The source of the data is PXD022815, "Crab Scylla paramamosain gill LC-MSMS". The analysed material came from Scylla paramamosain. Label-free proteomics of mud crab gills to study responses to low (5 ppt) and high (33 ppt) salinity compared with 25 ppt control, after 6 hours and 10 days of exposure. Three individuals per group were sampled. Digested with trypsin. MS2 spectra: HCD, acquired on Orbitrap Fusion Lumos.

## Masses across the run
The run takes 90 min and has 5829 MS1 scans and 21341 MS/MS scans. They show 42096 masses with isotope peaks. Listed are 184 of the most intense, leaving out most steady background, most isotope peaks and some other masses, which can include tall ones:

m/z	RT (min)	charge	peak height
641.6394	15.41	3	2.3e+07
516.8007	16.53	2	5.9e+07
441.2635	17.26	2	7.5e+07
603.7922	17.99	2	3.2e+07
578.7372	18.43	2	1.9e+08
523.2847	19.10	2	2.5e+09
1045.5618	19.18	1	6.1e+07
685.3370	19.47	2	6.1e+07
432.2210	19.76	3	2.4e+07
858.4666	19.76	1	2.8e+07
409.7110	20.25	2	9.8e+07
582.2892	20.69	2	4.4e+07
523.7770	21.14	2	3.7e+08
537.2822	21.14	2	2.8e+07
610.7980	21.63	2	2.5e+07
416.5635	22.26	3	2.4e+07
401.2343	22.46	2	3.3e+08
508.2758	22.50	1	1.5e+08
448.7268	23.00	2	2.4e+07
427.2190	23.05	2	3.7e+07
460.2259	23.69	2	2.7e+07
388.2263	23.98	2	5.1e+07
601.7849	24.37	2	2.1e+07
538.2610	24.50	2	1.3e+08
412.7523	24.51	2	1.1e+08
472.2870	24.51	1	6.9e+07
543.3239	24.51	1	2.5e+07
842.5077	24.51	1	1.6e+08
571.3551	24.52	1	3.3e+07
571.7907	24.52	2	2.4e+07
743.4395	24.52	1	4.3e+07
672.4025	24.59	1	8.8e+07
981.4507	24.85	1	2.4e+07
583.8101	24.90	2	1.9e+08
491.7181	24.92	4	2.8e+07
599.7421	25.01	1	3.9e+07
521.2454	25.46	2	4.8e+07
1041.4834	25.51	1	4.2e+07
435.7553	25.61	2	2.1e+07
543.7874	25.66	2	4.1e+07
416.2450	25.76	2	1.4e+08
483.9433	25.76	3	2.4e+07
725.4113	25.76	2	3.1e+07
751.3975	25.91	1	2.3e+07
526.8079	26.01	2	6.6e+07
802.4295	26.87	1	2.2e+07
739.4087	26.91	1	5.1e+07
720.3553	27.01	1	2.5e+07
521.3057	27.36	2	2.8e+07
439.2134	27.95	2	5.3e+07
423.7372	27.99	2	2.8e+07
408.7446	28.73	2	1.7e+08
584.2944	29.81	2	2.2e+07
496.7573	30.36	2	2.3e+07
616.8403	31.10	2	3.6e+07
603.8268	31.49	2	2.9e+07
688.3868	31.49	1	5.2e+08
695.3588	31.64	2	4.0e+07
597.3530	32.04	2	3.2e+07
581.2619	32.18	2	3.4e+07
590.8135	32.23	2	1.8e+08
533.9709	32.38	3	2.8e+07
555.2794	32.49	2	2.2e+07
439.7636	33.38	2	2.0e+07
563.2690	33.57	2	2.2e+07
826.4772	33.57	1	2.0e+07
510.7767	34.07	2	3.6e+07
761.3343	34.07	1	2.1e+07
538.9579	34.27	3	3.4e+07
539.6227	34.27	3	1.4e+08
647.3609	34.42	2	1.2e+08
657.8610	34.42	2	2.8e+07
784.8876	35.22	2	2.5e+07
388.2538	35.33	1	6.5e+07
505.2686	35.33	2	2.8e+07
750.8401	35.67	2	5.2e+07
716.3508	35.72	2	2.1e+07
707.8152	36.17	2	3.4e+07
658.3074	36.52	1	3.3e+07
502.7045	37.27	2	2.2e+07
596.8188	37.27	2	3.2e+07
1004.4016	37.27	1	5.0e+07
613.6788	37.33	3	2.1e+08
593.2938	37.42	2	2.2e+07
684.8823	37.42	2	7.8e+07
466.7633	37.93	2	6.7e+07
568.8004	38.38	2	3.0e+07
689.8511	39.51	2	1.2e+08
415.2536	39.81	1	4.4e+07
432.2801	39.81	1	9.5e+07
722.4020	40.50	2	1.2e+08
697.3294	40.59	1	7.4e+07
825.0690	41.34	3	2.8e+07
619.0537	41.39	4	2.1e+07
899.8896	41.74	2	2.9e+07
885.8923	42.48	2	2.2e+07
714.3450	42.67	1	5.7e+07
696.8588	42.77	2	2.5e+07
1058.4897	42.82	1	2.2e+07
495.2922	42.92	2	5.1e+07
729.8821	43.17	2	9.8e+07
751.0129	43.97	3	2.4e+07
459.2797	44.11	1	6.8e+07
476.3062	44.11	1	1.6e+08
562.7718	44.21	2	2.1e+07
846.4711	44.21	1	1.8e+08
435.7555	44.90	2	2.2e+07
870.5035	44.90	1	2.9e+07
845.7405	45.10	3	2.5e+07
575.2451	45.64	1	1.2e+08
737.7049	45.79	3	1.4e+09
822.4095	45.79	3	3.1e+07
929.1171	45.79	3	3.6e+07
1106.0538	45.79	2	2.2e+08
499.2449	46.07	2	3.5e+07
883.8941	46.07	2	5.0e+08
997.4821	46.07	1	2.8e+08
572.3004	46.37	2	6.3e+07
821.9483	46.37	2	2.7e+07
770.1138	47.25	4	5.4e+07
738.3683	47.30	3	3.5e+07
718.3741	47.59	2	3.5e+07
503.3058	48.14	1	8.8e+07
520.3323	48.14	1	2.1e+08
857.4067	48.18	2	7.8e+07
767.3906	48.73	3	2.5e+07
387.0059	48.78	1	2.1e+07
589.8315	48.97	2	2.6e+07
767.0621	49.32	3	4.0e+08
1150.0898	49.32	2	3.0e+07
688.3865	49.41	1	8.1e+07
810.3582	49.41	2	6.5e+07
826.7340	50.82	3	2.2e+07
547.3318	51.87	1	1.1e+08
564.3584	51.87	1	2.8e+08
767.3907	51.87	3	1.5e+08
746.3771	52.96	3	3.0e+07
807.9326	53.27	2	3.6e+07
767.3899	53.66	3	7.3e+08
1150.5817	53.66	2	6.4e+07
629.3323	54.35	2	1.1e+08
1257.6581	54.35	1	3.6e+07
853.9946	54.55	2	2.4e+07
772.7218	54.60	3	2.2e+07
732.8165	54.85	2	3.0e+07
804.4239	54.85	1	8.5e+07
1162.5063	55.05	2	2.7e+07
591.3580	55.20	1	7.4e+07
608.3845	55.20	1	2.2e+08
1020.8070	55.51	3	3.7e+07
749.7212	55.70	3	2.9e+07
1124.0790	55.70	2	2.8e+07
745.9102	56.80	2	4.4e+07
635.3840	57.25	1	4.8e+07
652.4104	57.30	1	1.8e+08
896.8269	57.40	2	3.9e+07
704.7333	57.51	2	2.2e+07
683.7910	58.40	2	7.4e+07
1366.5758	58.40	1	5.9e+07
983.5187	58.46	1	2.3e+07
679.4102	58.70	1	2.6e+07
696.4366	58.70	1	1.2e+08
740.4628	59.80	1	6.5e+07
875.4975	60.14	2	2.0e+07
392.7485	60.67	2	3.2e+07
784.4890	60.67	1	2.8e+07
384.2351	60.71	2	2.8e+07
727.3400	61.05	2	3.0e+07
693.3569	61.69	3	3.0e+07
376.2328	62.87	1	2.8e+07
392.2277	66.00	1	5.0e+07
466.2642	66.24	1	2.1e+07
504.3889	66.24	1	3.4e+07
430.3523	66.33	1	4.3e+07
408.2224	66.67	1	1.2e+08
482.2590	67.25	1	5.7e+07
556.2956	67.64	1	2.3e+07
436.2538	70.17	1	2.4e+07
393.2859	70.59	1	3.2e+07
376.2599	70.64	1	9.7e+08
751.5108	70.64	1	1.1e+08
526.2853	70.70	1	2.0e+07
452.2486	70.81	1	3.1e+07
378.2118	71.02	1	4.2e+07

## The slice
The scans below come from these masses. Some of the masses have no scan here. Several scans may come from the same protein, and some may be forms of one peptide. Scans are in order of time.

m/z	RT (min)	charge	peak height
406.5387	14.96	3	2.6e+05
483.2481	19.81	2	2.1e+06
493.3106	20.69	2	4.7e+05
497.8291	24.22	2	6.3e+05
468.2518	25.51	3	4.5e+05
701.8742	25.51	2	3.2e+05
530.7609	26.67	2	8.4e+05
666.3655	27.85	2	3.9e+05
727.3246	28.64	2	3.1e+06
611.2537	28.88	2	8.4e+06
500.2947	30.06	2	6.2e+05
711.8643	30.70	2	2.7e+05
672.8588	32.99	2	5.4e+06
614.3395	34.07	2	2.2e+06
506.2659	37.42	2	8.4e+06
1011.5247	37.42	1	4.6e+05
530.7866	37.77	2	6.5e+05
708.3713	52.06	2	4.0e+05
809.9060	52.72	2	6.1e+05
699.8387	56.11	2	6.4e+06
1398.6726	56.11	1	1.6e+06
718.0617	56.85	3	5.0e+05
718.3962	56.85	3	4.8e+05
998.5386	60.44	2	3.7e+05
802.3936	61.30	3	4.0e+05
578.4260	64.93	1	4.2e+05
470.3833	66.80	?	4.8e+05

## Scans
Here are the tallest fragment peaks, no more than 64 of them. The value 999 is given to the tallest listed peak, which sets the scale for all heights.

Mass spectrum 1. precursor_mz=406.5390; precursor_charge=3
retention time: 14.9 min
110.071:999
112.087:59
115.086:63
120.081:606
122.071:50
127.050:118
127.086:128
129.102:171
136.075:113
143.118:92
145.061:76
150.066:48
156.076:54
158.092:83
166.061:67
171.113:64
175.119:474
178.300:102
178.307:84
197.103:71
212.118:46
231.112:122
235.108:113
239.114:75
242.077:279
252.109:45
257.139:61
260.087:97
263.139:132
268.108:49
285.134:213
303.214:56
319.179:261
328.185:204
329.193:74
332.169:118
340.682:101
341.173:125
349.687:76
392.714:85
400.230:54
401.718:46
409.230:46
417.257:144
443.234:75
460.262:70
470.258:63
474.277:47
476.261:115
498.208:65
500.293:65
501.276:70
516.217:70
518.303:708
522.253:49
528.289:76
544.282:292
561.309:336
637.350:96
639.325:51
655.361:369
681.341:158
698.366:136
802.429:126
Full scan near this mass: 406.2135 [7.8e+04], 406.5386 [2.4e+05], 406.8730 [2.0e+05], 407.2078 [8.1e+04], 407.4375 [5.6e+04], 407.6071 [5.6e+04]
Match: unknown

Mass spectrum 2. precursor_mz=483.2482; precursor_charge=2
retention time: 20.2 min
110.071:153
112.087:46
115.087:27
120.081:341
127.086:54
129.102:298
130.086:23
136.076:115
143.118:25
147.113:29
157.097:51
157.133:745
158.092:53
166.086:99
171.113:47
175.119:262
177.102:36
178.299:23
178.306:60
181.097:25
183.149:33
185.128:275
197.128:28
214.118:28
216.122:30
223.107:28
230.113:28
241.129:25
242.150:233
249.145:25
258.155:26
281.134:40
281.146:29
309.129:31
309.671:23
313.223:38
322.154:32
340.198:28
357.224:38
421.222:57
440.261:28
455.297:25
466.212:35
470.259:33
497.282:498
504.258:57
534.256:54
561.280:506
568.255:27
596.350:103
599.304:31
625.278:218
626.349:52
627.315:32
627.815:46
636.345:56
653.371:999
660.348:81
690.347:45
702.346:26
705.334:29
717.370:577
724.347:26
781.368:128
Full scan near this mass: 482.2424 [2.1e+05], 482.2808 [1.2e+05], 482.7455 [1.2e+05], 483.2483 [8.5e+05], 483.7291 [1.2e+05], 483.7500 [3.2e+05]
Match: ALGVGM[Oxidation]VM[Oxidation]R
Confidence: almost certain, 99%
Protein: Fatty acid binding protein (I6UZA7)
Peak identities: 157.133 [a2], 717.370 [y7-CH4SO], 561.280 [y5-CH4SO], 185.128 [b2], 175.119 [y1], 242.150 [b3], 625.278 [y5], 781.368 [y7], 660.348 [y6-CH4SO], 504.258 [y4-CH4SO], 421.222 [y3], 158.092 [y1-NH3], 112.087 [Imm-R-NH3], 357.224 [y3-CH4SO], 322.154 [y2], 214.118 [int. GVG], 568.255 [y4], 724.347 [y6], 258.155 [y2-CH4SO]

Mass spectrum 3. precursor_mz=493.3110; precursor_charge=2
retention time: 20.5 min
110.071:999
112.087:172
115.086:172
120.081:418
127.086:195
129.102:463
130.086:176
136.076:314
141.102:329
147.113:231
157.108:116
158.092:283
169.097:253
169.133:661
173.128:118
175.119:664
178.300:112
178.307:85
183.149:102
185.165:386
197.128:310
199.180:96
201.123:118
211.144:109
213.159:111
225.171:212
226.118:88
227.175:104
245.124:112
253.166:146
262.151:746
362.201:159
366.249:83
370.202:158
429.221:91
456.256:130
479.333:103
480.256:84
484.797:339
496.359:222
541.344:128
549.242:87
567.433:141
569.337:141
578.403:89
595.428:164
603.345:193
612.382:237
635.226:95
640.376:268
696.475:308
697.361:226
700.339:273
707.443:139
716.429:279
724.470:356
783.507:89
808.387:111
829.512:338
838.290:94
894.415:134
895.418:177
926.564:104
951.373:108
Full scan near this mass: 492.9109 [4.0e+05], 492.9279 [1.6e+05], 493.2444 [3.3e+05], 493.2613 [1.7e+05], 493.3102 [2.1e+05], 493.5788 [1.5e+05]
Match: RLILVESR
Confidence: almost certain, 99%
Protein: Small ribosomal subunit protein uS15 (O3P69_015294, A0AAW0T4W6)
Peak identities: 262.151 [y2], 175.119 [y1], 724.470 [b6], 484.797 [precursor-NH3++], 829.512 [y7], 696.475 [a6], 158.092 [y1-NH3], 716.429 [y6], 496.359 [b4], 603.345 [y5], 112.087 [Imm-R-NH3], 595.428 [b5], 253.166 [b2-NH3], 567.433 [a5], 707.443 [b6-NH3], 157.108 [y1-H2O], 245.124 [y2-NH3], 479.333 [b4-NH3], 578.403 [b5-NH3], 366.249 [b3-NH3]

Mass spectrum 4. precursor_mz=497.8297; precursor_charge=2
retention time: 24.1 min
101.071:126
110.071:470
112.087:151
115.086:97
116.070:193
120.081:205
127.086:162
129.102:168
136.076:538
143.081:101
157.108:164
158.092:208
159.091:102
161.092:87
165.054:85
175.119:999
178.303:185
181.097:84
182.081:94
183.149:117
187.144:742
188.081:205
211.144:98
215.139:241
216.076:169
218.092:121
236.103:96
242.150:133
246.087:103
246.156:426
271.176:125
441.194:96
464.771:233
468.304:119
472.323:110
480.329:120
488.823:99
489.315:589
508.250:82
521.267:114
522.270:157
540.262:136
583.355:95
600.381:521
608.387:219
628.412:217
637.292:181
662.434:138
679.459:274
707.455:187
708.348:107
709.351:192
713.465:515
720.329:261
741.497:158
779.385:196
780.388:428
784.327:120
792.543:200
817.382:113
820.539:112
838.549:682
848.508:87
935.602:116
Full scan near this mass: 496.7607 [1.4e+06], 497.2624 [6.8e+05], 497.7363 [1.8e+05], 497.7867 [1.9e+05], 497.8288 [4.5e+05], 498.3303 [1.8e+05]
Match: RPIIQVLR
Confidence: almost certain, 99%
Protein: Uncharacterized protein (O3P69_013856, A0AAW0SQ44)
Peak identities: 175.119 [y1], 838.549 [y7], 489.315 [precursor-NH3++], 679.459 [a6], 608.387 [b5], 628.412 [y5], 158.092 [y1-NH3], 792.543 [a7], 707.455 [b6], 157.108 [y1-H2O], 741.497 [y6], 112.087 [Imm-R-NH3], 101.071 [Imm-Q], 271.176 [y2-NH3], 480.329 [b4], 820.539 [b7], 488.823 [precursor-H2O++]

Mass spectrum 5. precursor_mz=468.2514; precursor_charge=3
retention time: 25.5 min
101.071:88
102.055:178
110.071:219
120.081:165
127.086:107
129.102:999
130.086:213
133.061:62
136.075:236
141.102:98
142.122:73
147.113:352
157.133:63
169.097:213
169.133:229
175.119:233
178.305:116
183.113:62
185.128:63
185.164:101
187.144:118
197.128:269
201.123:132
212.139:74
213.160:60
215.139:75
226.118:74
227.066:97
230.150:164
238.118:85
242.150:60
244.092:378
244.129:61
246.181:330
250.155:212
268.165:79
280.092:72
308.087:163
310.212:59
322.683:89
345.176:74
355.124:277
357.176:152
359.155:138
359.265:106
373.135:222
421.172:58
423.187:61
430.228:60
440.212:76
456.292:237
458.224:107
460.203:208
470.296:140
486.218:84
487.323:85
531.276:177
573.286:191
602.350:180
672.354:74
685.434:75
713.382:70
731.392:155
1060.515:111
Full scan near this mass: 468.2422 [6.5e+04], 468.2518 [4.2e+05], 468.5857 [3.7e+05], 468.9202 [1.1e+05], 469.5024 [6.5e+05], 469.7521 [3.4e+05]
Match: LTKDDVEDQIVK
Confidence: almost certain, 99%
Protein: Small ribosomal subunit protein uS15 (O3P69_015294, A0AAW0T4W6)
Peak identities: 129.102 [y1-H2O], 147.113 [y1], 246.181 [y2], 355.124 [int. EDQ-H2O], 197.128 [b2-H2O], 373.135 [int. EDQ], 130.086 [y1-NH3], 460.203 [int. TKDD], 573.286 [b5], 602.350 [y5], 102.055 [Imm-E], 731.392 [y6], 357.176 [int. DQI], 470.296 [y4-NH3], 359.155 [int. KDD], 187.144 [a2], 1060.515 [y9], 458.224 [int. KDDV], 359.265 [y3], 101.071 [Imm-Q], 487.323 [y4], 486.218 [int. EDQI], 215.139 [b2], 672.354 [b6], 345.176 [int. TKD], 713.382 [y6-H2O]

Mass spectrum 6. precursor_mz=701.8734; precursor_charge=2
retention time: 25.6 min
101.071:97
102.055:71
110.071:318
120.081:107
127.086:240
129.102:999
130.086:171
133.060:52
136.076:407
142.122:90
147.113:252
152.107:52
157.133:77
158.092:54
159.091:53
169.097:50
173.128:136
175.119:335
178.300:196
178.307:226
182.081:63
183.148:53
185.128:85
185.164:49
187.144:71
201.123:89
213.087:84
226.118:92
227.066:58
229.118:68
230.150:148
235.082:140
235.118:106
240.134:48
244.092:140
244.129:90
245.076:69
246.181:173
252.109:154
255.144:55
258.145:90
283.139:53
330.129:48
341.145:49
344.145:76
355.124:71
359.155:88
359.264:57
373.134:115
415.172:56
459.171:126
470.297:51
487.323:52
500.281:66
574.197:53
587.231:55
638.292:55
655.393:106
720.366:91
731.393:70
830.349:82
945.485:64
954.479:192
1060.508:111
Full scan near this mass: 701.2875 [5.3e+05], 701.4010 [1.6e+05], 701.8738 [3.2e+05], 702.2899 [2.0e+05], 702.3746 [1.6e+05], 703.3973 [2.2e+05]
The same neutral mass as scan 5, in a different charge state and at about the same time. Recurring here: scan 5's y1, y2, y3, y4, y6 and y9.
Match: LTKDDVEDQIVK
Confidence: highly likely, 90%
Protein: Small ribosomal subunit protein uS15 (O3P69_015294, A0AAW0T4W6)
Peak identities: 129.102 [y1-H2O], 147.113 [y1], 246.181 [y2], 130.086 [y1-NH3], 1060.508 [y9], 101.071 [Imm-Q], 102.055 [Imm-E], 187.144 [a2], 731.393 [y6], 945.485 [y8], 359.264 [y3], 487.323 [y4], 470.297 [y4-NH3]

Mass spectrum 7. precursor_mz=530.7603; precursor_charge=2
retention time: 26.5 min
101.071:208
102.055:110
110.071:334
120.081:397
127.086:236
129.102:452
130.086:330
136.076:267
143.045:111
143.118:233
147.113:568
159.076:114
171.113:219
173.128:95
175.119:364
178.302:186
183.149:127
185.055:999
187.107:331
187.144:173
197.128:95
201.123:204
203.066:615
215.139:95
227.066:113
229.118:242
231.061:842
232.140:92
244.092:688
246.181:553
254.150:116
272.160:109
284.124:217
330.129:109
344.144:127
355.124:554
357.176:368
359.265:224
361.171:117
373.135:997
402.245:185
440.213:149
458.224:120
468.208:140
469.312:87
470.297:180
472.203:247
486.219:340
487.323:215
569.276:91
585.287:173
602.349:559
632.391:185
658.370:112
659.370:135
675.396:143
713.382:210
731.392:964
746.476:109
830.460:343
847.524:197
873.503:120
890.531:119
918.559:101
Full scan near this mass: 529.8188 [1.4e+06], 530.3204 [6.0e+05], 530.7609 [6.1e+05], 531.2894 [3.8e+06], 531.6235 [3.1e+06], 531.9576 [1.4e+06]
Compared with scan 6, the neutral mass is about 342.23 Da lighter. Recurring here: that scan's y1, y2, y3, y4 and y6.
Match: DDVEDQIVK
Confidence: almost certain, 99%
Protein: Small ribosomal subunit protein uS15 (O3P69_015294, A0AAW0T4W6)
Peak identities: 373.135 [int. EDQ], 731.392 [y6], 231.061 [b2], 203.066 [a2], 147.113 [y1], 602.349 [y5], 355.124 [int. EDQ-H2O], 246.181 [y2], 129.102 [y1-H2O], 357.176 [int. DQI], 830.460 [y7], 486.219 [int. EDQI], 130.086 [y1-NH3], 472.203 [int. VEDQ], 359.265 [y3], 487.323 [y4], 713.382 [y6-H2O], 101.071 [Imm-Q], 470.297 [y4-NH3], 344.144 [int. DVE], 102.055 [Imm-E], 330.129 [b3], 469.312 [y4-H2O]

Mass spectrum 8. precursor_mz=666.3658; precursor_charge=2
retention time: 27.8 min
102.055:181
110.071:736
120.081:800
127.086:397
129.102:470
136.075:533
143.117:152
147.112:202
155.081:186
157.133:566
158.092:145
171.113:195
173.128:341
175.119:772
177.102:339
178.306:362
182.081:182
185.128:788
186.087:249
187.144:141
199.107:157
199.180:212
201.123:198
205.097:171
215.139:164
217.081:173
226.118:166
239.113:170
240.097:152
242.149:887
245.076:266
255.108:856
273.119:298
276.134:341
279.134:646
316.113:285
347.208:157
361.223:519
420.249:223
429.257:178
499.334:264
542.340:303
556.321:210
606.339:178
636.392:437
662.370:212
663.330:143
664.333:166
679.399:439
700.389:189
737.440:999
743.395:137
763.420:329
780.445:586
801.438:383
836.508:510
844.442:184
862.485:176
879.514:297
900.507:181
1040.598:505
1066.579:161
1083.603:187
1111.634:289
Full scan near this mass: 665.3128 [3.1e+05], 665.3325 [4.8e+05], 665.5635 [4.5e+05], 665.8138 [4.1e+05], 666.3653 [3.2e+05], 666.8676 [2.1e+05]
Match: IAGFVTHLM[Oxidation]K[Carbamyl]R
Confidence: about even, 55%
Protein: Small ribosomal subunit protein eS17 (O3P69_003046, A0AAW0UMK6), if the peptide is right
Peak identities: 242.149 [b3], 120.081 [Imm-F], 185.128 [b2], 175.119 [y1], 110.071 [Imm-H], 780.445 [y6-CH4SO], 157.133 [a2], 679.399 [y5-CH4SO], 276.134 [int. AGF], 542.340 [y4-CH4SO], 879.514 [y7-CH4SO], 1083.603 [y9-CH4SO], 844.442 [y6], 606.339 [y4], 429.257 [y3-CH4SO], 158.092 [y1-NH3], 743.395 [y5]

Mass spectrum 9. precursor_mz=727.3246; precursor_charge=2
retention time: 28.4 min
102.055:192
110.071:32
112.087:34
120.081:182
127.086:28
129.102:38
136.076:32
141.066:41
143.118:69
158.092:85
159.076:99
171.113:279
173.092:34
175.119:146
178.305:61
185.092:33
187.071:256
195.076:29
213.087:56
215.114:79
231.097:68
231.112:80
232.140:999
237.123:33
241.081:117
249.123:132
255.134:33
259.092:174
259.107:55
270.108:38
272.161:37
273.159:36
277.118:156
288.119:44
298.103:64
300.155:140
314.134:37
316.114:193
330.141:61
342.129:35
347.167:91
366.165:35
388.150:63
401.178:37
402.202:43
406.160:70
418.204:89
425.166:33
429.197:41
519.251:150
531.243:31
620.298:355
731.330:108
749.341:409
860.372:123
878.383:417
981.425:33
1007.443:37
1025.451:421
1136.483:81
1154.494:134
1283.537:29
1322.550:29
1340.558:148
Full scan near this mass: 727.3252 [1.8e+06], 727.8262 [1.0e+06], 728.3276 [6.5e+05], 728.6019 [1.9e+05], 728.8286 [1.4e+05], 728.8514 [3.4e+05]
Match: LGEEFEETTADGR
Confidence: almost certain, 99%
Protein: Fatty acid binding protein (I6UZA7)
Peak identities: 232.140 [y2], 1025.451 [y9], 878.383 [y8], 749.341 [y7], 620.298 [y6], 171.113 [b2], 187.071 [int. GE], 316.114 [int. GEE], 102.055 [Imm-E], 120.081 [Imm-F], 259.092 [int. EE], 277.118 [int. EF], 519.251 [y5], 1340.558 [y12], 175.119 [y1], 300.155 [b3], 1154.494 [y10], 249.123 [int. EF-CO], 860.372 [y8-H2O], 241.081 [int. EE-H2O], 731.330 [y7-H2O], 159.076 [int. GE-CO], 347.167 [y3], 418.204 [y4], 158.092 [y1-NH3], 1136.483 [y10-H2O], 215.114 [y2-NH3], 406.160 [int. EEF], 143.118 [a2], 231.097 [int. ET], 298.103 [int. GEE-H2O], 388.150 [int. EEF-H2O], 330.141 [y3-NH3], 213.087 [int. ET-H2O], 259.107 [int. EF-H2O], 288.119 [int. TAD], 429.197 [b4], 270.108 [int. TAD-H2O], 1007.443 [y9-H2O], 272.161 [a3], 401.178 [y4-NH3], 366.165 [y7-H2O++], 173.092 [int. TA], 112.087 [Imm-R-NH3], 1322.550 [y12-H2O], 1283.537 [y11]

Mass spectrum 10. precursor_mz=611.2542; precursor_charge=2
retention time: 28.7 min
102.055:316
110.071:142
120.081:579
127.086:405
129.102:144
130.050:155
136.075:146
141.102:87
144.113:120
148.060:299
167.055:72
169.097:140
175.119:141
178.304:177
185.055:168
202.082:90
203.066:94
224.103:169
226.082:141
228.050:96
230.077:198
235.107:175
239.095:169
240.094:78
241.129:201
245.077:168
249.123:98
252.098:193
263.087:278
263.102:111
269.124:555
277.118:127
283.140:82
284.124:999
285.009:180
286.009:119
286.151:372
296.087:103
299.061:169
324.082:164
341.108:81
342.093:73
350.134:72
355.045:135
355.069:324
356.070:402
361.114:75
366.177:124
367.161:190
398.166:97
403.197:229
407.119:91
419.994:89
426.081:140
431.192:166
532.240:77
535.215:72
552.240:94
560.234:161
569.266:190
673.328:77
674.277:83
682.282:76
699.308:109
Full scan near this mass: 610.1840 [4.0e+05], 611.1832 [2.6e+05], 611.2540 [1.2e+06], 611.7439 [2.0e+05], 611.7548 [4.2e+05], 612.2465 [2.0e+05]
Match: K[Carbamyl]NPADFENDE
Confidence: about even, 40%
Protein: Cytochrome b-c1 complex subunit 8 (O3P69_018620, A0AAW0T3V9), if the peptide is right
Peak identities: 284.124 [int. PAD], 120.081 [Imm-F], 269.124 [b2-NH3], 286.151 [b2], 102.055 [Imm-E], 148.060 [y1], 263.087 [y2], 569.266 [b5], 245.077 [y2-H2O], 431.192 [int. PADF], 560.234 [int. PADFE], 130.050 [y1-H2O], 366.177 [b3-NH3], 144.113 [a1], 699.308 [b6-NH3], 398.166 [int. NPAD], 552.240 [b5-NH3], 674.277 [int. PADFEN], 283.140 [int. NPA]

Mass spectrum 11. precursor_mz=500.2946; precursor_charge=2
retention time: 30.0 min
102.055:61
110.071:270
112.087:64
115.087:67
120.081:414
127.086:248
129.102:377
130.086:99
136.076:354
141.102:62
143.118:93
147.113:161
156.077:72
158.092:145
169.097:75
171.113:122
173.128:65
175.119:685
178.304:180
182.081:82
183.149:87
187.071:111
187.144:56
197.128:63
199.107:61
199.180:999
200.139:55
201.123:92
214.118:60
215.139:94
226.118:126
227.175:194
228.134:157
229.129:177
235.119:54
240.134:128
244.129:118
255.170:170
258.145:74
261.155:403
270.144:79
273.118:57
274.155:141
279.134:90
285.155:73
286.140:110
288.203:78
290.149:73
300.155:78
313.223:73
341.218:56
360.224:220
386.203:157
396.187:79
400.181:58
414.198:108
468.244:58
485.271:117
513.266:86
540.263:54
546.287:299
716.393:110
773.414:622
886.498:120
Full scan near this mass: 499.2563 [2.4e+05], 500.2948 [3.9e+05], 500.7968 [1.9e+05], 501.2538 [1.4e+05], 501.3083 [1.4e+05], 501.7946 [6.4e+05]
Match: LLGGIGEVNK
Confidence: almost certain, 99%
Protein: V-type proton ATPase subunit F (O3P69_008980, A0AAW0TST5)
Peak identities: 199.180 [a2], 773.414 [y8], 261.155 [y2], 129.102 [y1-H2O], 546.287 [y5], 360.224 [y3], 227.175 [b2], 147.113 [y1], 228.134 [int. LGG], 886.498 [y9], 244.129 [y2-NH3], 716.393 [y7], 286.140 [int. GEV], 130.086 [y1-NH3], 300.155 [int. IGE], 313.223 [a4], 285.155 [int. GGIG], 102.055 [Imm-E], 400.181 [int. GEVN], 341.218 [b4]

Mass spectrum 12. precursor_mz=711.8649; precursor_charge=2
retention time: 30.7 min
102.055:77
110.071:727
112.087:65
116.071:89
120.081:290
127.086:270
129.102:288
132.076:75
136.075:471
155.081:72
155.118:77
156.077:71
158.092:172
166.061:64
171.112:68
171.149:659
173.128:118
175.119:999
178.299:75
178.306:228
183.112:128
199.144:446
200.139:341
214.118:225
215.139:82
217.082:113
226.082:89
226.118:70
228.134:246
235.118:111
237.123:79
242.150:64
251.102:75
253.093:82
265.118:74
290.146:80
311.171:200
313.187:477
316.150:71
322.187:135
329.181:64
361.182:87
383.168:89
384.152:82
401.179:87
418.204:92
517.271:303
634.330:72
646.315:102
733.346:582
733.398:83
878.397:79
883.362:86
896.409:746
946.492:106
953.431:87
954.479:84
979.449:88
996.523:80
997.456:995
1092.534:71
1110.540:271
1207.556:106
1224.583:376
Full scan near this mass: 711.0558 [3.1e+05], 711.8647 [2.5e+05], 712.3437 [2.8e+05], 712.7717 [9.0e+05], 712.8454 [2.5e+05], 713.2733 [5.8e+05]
Match: VVNLTYSEVQDR
Confidence: almost certain, 99%
Protein: Yippee domain-containing protein (O3P69_013518, A0AAW0SAL8)
Peak identities: 175.119 [y1], 997.456 [y8], 896.409 [y7], 171.149 [a2], 733.346 [y6], 313.187 [b3], 136.075 [Imm-Y], 199.144 [b2], 1224.583 [y10], 200.139 [int. NL-CO], 517.271 [y4], 1110.540 [y9], 228.134 [int. NL], 214.118 [int. VN], 311.171 [int. NLT-H2O], 158.092 [y1-NH3], 217.082 [int. SE], 1207.556 [y10-NH3], 646.315 [y5], 418.204 [y3], 979.449 [y8-H2O], 401.179 [y3-NH3], 215.139 [int. LT], 290.146 [y2], 237.123 [int. TY-CO], 878.397 [y7-H2O], 102.055 [Imm-E], 251.102 [int. YS], 265.118 [int. TY], 1092.534 [y9-H2O], 316.150 [int. SEV], 112.087 [Imm-R-NH3], 329.181 [int. NLT]

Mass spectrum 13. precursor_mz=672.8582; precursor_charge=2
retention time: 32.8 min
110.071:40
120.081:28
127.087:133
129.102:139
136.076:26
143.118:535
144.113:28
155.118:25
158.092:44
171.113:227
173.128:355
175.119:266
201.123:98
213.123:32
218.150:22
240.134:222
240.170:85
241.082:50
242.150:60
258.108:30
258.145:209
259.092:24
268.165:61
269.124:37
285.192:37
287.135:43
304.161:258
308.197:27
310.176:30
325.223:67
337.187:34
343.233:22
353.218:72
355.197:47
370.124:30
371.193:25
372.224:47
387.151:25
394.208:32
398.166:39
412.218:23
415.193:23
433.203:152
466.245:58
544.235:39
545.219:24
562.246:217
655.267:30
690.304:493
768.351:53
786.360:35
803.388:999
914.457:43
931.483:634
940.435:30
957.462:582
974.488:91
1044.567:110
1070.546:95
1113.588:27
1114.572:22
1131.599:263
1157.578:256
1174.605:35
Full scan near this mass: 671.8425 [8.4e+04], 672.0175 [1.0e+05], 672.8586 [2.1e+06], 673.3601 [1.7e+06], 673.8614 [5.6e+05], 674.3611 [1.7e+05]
Match: GISIK[Carbamyl]LQEEER
Confidence: about even, 60%
Other contenders: [Carbamyl]-GISIKLQEEER - less likely, 5%
The fragments leave the site open.
Protein: Small ribosomal subunit protein eS17 (O3P69_003046, A0AAW0UMK6), if the peptide is right
Peak identities, assuming the first: 803.388 [y6], 957.462 [y7-NH3], 143.118 [a2], 690.304 [y5], 173.128 [int. IS-CO], 175.119 [y1], 304.161 [y2], 1157.578 [y9-NH3], 171.113 [b2], 240.134 [b3-H2O], 562.246 [y4], 258.145 [b3], 433.203 [y3], 201.123 [int. IS], 1070.546 [y8-NH3], 974.488 [y7], 353.218 [b4-H2O], 242.150 [int. LQ], 241.082 [int. EE-H2O], 372.224 [int. SIK[Carbamyl]], 158.092 [y1-NH3], 287.135 [y2-NH3], 544.235 [y4-H2O], 285.192 [int. IK[Carbamyl]], 1174.605 [y9], 786.360 [y6-NH3], 258.108 [int. QE], 371.193 [int. LQE], 387.151 [int. QEE], 545.219 [y4-NH3], 259.092 [int. EE], 415.193 [y3-H2O]

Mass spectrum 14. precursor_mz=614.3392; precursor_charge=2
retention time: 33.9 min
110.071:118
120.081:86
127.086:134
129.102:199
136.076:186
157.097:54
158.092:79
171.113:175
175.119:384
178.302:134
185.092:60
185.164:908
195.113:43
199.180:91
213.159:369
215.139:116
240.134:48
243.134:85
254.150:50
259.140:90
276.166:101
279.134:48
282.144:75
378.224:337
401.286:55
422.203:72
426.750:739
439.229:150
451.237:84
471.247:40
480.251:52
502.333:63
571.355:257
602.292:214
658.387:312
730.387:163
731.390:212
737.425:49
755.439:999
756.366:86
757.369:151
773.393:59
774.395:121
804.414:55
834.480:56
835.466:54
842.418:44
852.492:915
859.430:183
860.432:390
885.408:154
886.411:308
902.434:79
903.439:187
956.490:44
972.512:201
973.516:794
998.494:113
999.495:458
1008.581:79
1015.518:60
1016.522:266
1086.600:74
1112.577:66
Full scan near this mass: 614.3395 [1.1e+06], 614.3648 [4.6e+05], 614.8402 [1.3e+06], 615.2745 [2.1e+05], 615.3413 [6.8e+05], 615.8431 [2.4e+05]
Match: VIIEK[Carbamyl]YYTR
Confidence: highly likely, 90%
Protein: Small ribosomal subunit protein eS17 (O3P69_003046, A0AAW0UMK6)
Peak identities: 185.164 [a2], 175.119 [y1], 213.159 [b2], 602.292 [y4], 136.076 [Imm-Y], 885.408 [y6-NH3], 439.229 [y3], 998.494 [y7-NH3], 276.166 [y2], 259.140 [y2-NH3], 756.366 [y5-NH3], 158.092 [y1-NH3], 902.434 [y6], 422.203 [y3-NH3], 1015.518 [y7], 773.393 [y5]

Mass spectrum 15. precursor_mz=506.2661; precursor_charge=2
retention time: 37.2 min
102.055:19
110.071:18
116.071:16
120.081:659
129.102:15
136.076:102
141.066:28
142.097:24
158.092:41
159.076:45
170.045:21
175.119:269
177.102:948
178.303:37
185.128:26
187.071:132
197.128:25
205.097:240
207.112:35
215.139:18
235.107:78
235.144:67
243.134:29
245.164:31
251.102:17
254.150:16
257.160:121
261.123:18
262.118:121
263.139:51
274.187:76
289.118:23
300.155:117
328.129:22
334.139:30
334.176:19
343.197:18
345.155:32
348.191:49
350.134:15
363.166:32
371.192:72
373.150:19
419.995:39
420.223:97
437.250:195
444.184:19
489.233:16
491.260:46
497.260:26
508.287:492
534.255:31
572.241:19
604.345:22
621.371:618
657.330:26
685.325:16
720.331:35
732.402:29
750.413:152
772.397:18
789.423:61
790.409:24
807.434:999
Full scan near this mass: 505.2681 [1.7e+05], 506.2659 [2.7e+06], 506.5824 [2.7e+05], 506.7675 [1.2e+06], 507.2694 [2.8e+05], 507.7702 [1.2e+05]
Match: GFGELAYVR
Confidence: almost certain, 99%
Protein: Cytochrome b-c1 complex subunit 8 (O3P69_018620, A0AAW0T3V9)
Peak identities: 807.434 [y7], 177.102 [a2], 120.081 [Imm-F], 621.371 [y5], 508.287 [y4], 175.119 [y1], 205.097 [b2], 437.250 [y3], 750.413 [y6], 187.071 [int. GE], 257.160 [y2-NH3], 262.118 [b3], 300.155 [int. GEL], 136.076 [Imm-Y], 420.223 [y3-NH3], 235.107 [int. AY], 274.187 [y2], 371.192 [int. GELA], 235.144 [int. YV-CO], 789.423 [y7-H2O], 263.139 [int. YV], 348.191 [int. LAY], 491.260 [y4-NH3], 159.076 [int. GE-CO], 158.092 [y1-NH3], 207.112 [int. AY-CO], 720.331 [b7-H2O], 334.139 [int. FGE], 243.134 [int. EL], 732.402 [y6-H2O], 185.128 [int. LA], 497.260 [precursor-H2O++], 790.409 [y7-NH3], 604.345 [y5-NH3], 334.176 [int. AYV], 373.150 [b4-H2O], 102.055 [Imm-E], 215.139 [int. EL-CO]

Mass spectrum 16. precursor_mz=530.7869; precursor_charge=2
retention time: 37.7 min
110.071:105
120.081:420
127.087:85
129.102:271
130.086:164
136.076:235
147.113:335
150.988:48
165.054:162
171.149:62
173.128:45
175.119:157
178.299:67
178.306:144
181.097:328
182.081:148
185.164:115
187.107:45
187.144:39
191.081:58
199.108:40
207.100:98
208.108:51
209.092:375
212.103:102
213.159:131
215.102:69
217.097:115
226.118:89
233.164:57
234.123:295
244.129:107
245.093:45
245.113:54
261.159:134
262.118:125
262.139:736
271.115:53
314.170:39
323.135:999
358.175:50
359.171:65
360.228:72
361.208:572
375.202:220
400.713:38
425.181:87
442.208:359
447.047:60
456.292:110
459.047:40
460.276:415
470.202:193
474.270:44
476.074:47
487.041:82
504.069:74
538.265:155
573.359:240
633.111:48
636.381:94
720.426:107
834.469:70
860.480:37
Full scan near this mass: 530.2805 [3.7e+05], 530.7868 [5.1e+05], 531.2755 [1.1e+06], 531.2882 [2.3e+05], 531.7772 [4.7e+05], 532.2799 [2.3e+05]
Match: EPNFLVVDK
Confidence: almost certain, 99%
Protein: V-type proton ATPase subunit F (O3P69_008980, A0AAW0TST5)
Peak identities: 323.135 [b3-H2O], 262.139 [y2], 361.208 [y3], 120.081 [Imm-F], 460.276 [y4], 209.092 [b2-H2O], 147.113 [y1], 234.123 [int. NF-CO], 129.102 [y1-H2O], 573.359 [y5], 375.202 [int. NFL], 470.202 [b4-H2O], 130.086 [y1-NH3], 261.159 [int. FL], 213.159 [int. LV], 262.118 [int. NF], 185.164 [int. LV-CO], 244.129 [y2-H2O], 720.426 [y6], 212.103 [int. PN], 360.228 [int. FLV], 834.469 [y7], 215.102 [int. VD], 359.171 [int. PNF], 233.164 [int. FL-CO], 245.113 [y2-NH3], 187.107 [int. VD-CO], 474.270 [int. NFLV], 199.108 [a2], 314.170 [int. VVD]

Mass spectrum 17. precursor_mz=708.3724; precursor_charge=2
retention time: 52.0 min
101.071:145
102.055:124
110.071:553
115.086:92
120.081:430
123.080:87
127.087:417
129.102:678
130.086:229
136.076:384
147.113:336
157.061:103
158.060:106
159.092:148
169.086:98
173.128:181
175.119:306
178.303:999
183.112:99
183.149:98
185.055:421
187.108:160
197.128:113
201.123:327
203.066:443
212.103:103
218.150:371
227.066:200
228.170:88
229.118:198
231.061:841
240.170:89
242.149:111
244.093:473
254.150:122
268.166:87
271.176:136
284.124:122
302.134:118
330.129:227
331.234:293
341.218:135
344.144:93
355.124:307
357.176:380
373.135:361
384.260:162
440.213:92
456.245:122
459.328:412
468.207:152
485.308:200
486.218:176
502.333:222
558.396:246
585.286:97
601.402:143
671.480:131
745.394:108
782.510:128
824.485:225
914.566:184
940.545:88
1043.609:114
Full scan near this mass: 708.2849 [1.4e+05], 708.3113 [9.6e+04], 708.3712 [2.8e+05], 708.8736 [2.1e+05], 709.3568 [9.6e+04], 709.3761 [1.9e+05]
Match: not identified

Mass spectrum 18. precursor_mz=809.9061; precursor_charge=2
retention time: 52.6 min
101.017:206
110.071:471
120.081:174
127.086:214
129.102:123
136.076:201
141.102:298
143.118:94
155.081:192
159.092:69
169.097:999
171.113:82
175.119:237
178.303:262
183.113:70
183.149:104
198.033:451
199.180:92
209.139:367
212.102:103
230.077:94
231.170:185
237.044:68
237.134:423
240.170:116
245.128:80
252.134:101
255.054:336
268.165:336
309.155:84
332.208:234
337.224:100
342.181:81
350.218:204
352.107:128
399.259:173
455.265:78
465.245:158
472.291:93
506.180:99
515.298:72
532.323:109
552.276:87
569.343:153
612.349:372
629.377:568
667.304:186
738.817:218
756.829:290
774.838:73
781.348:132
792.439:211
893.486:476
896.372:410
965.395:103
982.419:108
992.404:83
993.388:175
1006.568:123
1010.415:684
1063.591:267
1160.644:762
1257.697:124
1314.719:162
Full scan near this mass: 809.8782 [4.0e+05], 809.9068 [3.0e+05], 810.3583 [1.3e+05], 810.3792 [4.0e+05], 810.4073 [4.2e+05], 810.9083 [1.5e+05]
Match: HVIDSDNDNPLPAVL
Confidence: almost certain, 99%
Protein: V-type proton ATPase subunit F (O3P69_008980, A0AAW0TST5)
Peak identities: 1010.415 [b9], 110.071 [Imm-H], 237.134 [b2], 896.372 [b8], 209.139 [a2], 268.165 [int. PAV], 332.208 [b3-H2O], 350.218 [b3], 667.304 [b6], 231.170 [y2], 993.388 [b9-NH3], 399.259 [y4], 465.245 [b4], 781.348 [b7], 982.419 [a9], 552.276 [b5], 992.404 [b9-H2O]

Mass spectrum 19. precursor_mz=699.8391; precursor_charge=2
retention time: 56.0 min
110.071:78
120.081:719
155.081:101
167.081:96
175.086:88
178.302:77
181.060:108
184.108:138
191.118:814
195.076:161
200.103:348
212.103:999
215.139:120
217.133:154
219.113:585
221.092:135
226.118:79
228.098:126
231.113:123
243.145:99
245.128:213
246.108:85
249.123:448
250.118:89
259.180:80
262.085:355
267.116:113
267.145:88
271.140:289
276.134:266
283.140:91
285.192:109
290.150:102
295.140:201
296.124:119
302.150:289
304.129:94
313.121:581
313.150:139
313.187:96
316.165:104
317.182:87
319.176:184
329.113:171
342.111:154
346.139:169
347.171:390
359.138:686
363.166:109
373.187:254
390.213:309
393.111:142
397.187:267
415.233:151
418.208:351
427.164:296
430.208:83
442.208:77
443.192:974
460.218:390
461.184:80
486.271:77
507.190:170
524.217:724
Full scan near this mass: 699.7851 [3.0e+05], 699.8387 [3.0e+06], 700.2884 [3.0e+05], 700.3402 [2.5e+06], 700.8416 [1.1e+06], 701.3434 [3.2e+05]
Match: AFAGAITSGVPNM[Oxidation]F
Confidence: almost certain, 99%
Protein: Cytochrome b-c1 complex subunit 8 (O3P69_018620, A0AAW0T3V9)
Peak identities: 191.118 [a2], 524.217 [y4], 120.081 [Imm-F], 359.138 [int. PNM[Oxidation]], 219.113 [b2], 313.121 [y2], 249.123 [y2-CH4SO], 347.171 [b4], 460.218 [y4-CH4SO], 418.208 [b5], 200.103 [int. AGA], 390.213 [a5], 427.164 [y3], 276.134 [int. FAG], 319.176 [a4], 507.190 [y4-NH3], 228.098 [int. TSG-H2O], 363.166 [y3-CH4SO], 290.150 [b3], 313.187 [int. AGAI], 246.108 [int. TSG]

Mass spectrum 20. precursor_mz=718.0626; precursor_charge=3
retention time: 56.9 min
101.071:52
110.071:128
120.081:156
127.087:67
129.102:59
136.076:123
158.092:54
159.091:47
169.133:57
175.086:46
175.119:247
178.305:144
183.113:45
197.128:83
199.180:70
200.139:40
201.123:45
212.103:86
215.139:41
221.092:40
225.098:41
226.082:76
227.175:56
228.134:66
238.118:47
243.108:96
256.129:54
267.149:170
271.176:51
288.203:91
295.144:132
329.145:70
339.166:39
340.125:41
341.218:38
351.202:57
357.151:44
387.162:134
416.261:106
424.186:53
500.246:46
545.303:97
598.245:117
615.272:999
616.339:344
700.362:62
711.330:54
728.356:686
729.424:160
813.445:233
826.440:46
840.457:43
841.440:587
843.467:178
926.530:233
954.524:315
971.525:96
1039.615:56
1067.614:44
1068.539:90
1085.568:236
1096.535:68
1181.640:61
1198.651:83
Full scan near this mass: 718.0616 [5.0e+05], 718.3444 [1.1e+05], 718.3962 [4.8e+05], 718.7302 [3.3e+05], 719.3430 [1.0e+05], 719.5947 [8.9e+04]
Match: RDDIDIILINQNIAEQIR
Confidence: almost certain, 99%
Protein: V-type proton ATPase subunit F (O3P69_008980, A0AAW0TST5)
Peak identities: 615.272 [b5], 728.356 [b6], 841.440 [b7], 616.339 [y5], 954.524 [b8], 175.119 [y1], 1085.568 [y9], 813.445 [a7], 926.530 [a8], 843.467 [y7], 729.424 [y6], 387.162 [b3], 598.245 [b5-NH3], 416.261 [y3], 545.303 [y4], 971.525 [y8], 243.108 [int. NQ], 288.203 [y2], 1068.539 [y9-NH3], 1198.651 [y10], 199.180 [int. II-CO], 329.145 [int. AEQ], 228.134 [int. IN], 700.362 [a6], 1181.640 [b10], 1039.615 [a9], 227.175 [int. II], 711.330 [b6-NH3], 158.092 [y1-NH3], 101.071 [Imm-Q], 271.176 [y2-NH3], 826.440 [y7-NH3], 500.246 [b4], 1067.614 [b9], 357.151 [int. NQN], 200.139 [int. IN-CO], 341.218 [int. LIN]

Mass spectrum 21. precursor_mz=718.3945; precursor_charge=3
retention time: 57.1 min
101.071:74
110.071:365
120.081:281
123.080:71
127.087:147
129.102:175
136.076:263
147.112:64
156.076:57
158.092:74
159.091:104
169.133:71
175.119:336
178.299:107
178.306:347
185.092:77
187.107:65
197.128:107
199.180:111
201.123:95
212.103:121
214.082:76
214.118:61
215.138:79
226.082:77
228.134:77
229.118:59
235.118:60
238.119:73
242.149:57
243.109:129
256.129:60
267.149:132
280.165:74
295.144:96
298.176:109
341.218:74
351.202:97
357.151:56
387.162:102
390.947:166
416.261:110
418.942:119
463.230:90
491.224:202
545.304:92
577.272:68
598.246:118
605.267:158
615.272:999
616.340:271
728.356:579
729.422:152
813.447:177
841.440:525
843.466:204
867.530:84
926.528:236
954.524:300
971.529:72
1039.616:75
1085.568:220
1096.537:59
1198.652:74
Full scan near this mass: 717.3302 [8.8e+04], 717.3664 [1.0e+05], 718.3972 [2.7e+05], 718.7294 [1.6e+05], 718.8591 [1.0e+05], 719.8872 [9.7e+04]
Match: RDDIDIILINQNIAEQIR as its M+1 isotope
Confidence: almost certain, 99%
Protein: V-type proton ATPase subunit F (O3P69_008980, A0AAW0TST5)
Peak identities: 615.272 [b5], 728.356 [b6], 841.440 [b7], 175.119 [y1], 954.524 [b8], 616.340 [y5], 926.528 [a8], 1085.568 [y9], 843.466 [y7], 813.447 [a7], 729.422 [y6], 243.109 [int. NQ], 598.246 [b5-NH3], 416.261 [y3], 387.162 [b3], 201.123 [int. DI-CO], 545.304 [y4], 228.134 [int. IN], 1198.652 [y10], 341.218 [int. LIN], 158.092 [y1-NH3], 101.071 [Imm-Q], 971.529 [y8], 229.118 [int. DI], 242.149 [int. QI], 357.151 [int. NQN]

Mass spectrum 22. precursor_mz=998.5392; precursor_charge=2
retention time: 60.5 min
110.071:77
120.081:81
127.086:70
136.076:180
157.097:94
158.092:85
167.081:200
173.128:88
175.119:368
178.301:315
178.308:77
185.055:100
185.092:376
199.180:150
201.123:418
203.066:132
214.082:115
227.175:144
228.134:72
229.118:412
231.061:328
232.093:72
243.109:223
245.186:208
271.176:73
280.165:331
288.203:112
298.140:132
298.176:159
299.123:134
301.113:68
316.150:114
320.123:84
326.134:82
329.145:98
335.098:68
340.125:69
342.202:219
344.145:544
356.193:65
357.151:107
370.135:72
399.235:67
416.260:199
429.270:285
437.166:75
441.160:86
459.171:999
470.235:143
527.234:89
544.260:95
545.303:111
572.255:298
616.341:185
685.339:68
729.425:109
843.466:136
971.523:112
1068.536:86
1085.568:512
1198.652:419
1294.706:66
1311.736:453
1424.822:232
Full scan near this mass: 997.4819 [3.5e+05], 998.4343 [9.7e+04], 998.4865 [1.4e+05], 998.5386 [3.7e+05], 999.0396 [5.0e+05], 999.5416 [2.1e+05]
Against scan 20, this peptide measures about 156.10 Da lighter. The peaks in common include that scan's y3, y4, y5, y6, y7, y8, y9 and y10. Moved by the same mass: scan 20's b3 to 231.061 (b2 here), b4 to 344.145 (b3 here), b5 to 459.171 (b4 here), b6 to 572.255 (b5 here), b7 to 685.339 (b6 here).
Match: DDIDIILINQNIAEQIR
Confidence: almost certain, 99%
Protein: V-type proton ATPase subunit F (O3P69_008980, A0AAW0TST5)
Peak identities: 459.171 [b4], 344.145 [b3], 1085.568 [y9], 1311.736 [y11], 1198.652 [y10], 201.123 [int. DI-CO], 229.118 [int. DI], 175.119 [y1], 231.061 [b2], 572.255 [b5], 1424.822 [y12], 243.109 [int. NQ], 342.202 [int. IDI], 416.260 [y3], 616.341 [y5], 199.180 [int. II-CO], 227.175 [int. II], 470.235 [int. INQN], 843.466 [y7], 203.066 [a2], 316.150 [a3], 288.203 [y2], 971.523 [y8], 545.303 [y4], 729.425 [y6], 357.151 [int. NQN], 329.145 [int. AEQ], 544.260 [a5], 441.160 [b4-H2O], 1068.536 [y9-NH3], 158.092 [y1-NH3], 326.134 [b3-H2O], 271.176 [y2-NH3], 228.134 [int. IN], 685.339 [b6], 399.235 [y3-NH3], 1294.706 [y11-NH3], 356.193 [int. INQ]

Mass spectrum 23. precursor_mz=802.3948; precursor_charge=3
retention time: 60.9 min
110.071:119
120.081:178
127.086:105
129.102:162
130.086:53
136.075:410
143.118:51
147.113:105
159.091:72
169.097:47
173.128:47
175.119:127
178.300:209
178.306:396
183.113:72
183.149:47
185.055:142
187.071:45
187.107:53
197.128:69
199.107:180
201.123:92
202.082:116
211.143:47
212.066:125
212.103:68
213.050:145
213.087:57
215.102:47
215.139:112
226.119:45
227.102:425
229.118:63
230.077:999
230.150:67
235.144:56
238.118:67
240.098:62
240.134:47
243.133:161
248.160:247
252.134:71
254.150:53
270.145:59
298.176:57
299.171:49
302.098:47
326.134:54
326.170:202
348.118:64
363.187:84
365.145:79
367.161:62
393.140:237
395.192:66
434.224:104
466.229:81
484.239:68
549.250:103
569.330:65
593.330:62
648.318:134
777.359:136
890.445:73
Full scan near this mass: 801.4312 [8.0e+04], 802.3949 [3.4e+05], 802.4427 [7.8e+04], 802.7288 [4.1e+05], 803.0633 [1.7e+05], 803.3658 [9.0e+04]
Match: DNYVPEVSALEQGIIEVDADTK
Confidence: highly likely, 90%
Protein: Small ribosomal subunit protein eS17 (O3P69_003046, A0AAW0UMK6)
Peak identities: 230.077 [b2], 227.102 [int. PE], 136.075 [Imm-Y], 248.160 [y2], 393.140 [b3], 326.170 [int. VPE], 199.107 [int. PE-CO], 129.102 [y1-H2O], 243.133 [int. LE], 213.050 [b2-NH3], 777.359 [y7], 648.318 [y6], 212.066 [b2-H2O], 202.082 [a2], 215.139 [int. LE-CO], 147.113 [y1], 434.224 [y4], 549.250 [y5], 201.123 [int. EV-CO], 363.187 [y3], 365.145 [a3], 890.445 [y8], 197.128 [int. VP], 484.239 [int. PEVSA], 230.150 [y2-H2O], 229.118 [int. EV], 130.086 [y1-NH3], 187.107 [int. VS], 299.171 [int. QGI], 302.098 [int. DAD], 169.097 [int. VS-H2O], 215.102 [int. VD], 187.071 [int. DA]

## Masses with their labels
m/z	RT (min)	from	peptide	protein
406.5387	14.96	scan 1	no label	-
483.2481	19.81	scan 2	ALGVGM[Oxidation]VM[Oxidation]R	Fatty acid binding protein (I6UZA7)
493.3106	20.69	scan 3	RLILVESR	Small ribosomal subunit protein uS15 (A0AAW0T4W6)
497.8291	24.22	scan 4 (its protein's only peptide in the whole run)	RPIIQVLR	Uncharacterized protein (A0AAW0SQ44) (rests on one peptide)
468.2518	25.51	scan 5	LTKDDVEDQIVK	Small ribosomal subunit protein uS15 (A0AAW0T4W6)
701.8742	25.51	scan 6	LTKDDVEDQIVK	Small ribosomal subunit protein uS15 (A0AAW0T4W6)
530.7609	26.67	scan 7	DDVEDQIVK	Small ribosomal subunit protein uS15 (A0AAW0T4W6)
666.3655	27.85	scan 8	IAGFVTHLM[Oxidation]K[Carbamyl]R (uncertain)	Small ribosomal subunit protein eS17 (A0AAW0UMK6), if the peptide is right
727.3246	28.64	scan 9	LGEEFEETTADGR	Fatty acid binding protein (I6UZA7)
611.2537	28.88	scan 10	K[Carbamyl]NPADFENDE (only a guess)	Cytochrome b-c1 complex subunit 8 (A0AAW0T3V9), if the peptide is right
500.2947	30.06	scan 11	LLGGIGEVNK	V-type proton ATPase subunit F (A0AAW0TST5)
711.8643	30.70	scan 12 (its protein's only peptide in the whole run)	VVNLTYSEVQDR	Yippee domain-containing protein (A0AAW0SAL8) (rests on one peptide)
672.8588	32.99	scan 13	GISIK[Carbamyl]LQEEER (uncertain)	Small ribosomal subunit protein eS17 (A0AAW0UMK6), if the peptide is right
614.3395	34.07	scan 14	VIIEK[Carbamyl]YYTR	Small ribosomal subunit protein eS17 (A0AAW0UMK6)
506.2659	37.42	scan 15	GFGELAYVR	Cytochrome b-c1 complex subunit 8 (A0AAW0T3V9)
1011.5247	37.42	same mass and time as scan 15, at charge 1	GFGELAYVR	Cytochrome b-c1 complex subunit 8 (A0AAW0T3V9)
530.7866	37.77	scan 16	EPNFLVVDK	V-type proton ATPase subunit F (A0AAW0TST5)
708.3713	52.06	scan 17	no label	-
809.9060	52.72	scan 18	HVIDSDNDNPLPAVL	V-type proton ATPase subunit F (A0AAW0TST5)
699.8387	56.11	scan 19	AFAGAITSGVPNM[Oxidation]F	Cytochrome b-c1 complex subunit 8 (A0AAW0T3V9)
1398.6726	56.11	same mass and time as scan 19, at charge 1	AFAGAITSGVPNM[Oxidation]F	Cytochrome b-c1 complex subunit 8 (A0AAW0T3V9)
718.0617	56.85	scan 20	RDDIDIILINQNIAEQIR	V-type proton ATPase subunit F (A0AAW0TST5)
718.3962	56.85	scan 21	RDDIDIILINQNIAEQIR as its M+1 isotope	V-type proton ATPase subunit F (A0AAW0TST5)
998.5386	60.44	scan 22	DDIDIILINQNIAEQIR	V-type proton ATPase subunit F (A0AAW0TST5)
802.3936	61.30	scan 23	DNYVPEVSALEQGIIEVDADTK	Small ribosomal subunit protein eS17 (A0AAW0UMK6)
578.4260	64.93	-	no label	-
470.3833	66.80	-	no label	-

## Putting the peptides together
- Scans 2 and 9: 2 peptides of Fatty acid binding protein (I6UZA7). These scans cover residues 22-30 and 66-78 of its 136 residues.
- Scans 3, 5, 6 and 7: 3 peptides of Small ribosomal subunit protein uS15 (O3P69_015294, A0AAW0T4W6). These scans cover residues 28-39 and 114-121 of its 151 residues.
- Scans 11, 16, 18, 20, 21 and 22: 5 peptides of V-type proton ATPase subunit F (O3P69_008980, A0AAW0TST5). These scans cover residues 24-33, 36-44 and 61-93 of its 123 residues.
- Scans 14 and 23: 2 peptides of Small ribosomal subunit protein eS17 (O3P69_003046, A0AAW0UMK6). These scans cover residues 15-23 and 82-103 of its 131 residues. Scans 8 and 13 may belong here too.
- Scans 15 and 19: 2 peptides of Cytochrome b-c1 complex subunit 8 (O3P69_018620, A0AAW0T3V9). These scans cover residues 4-12 and 26-39 of its 82 residues. Scan 10 may belong here too.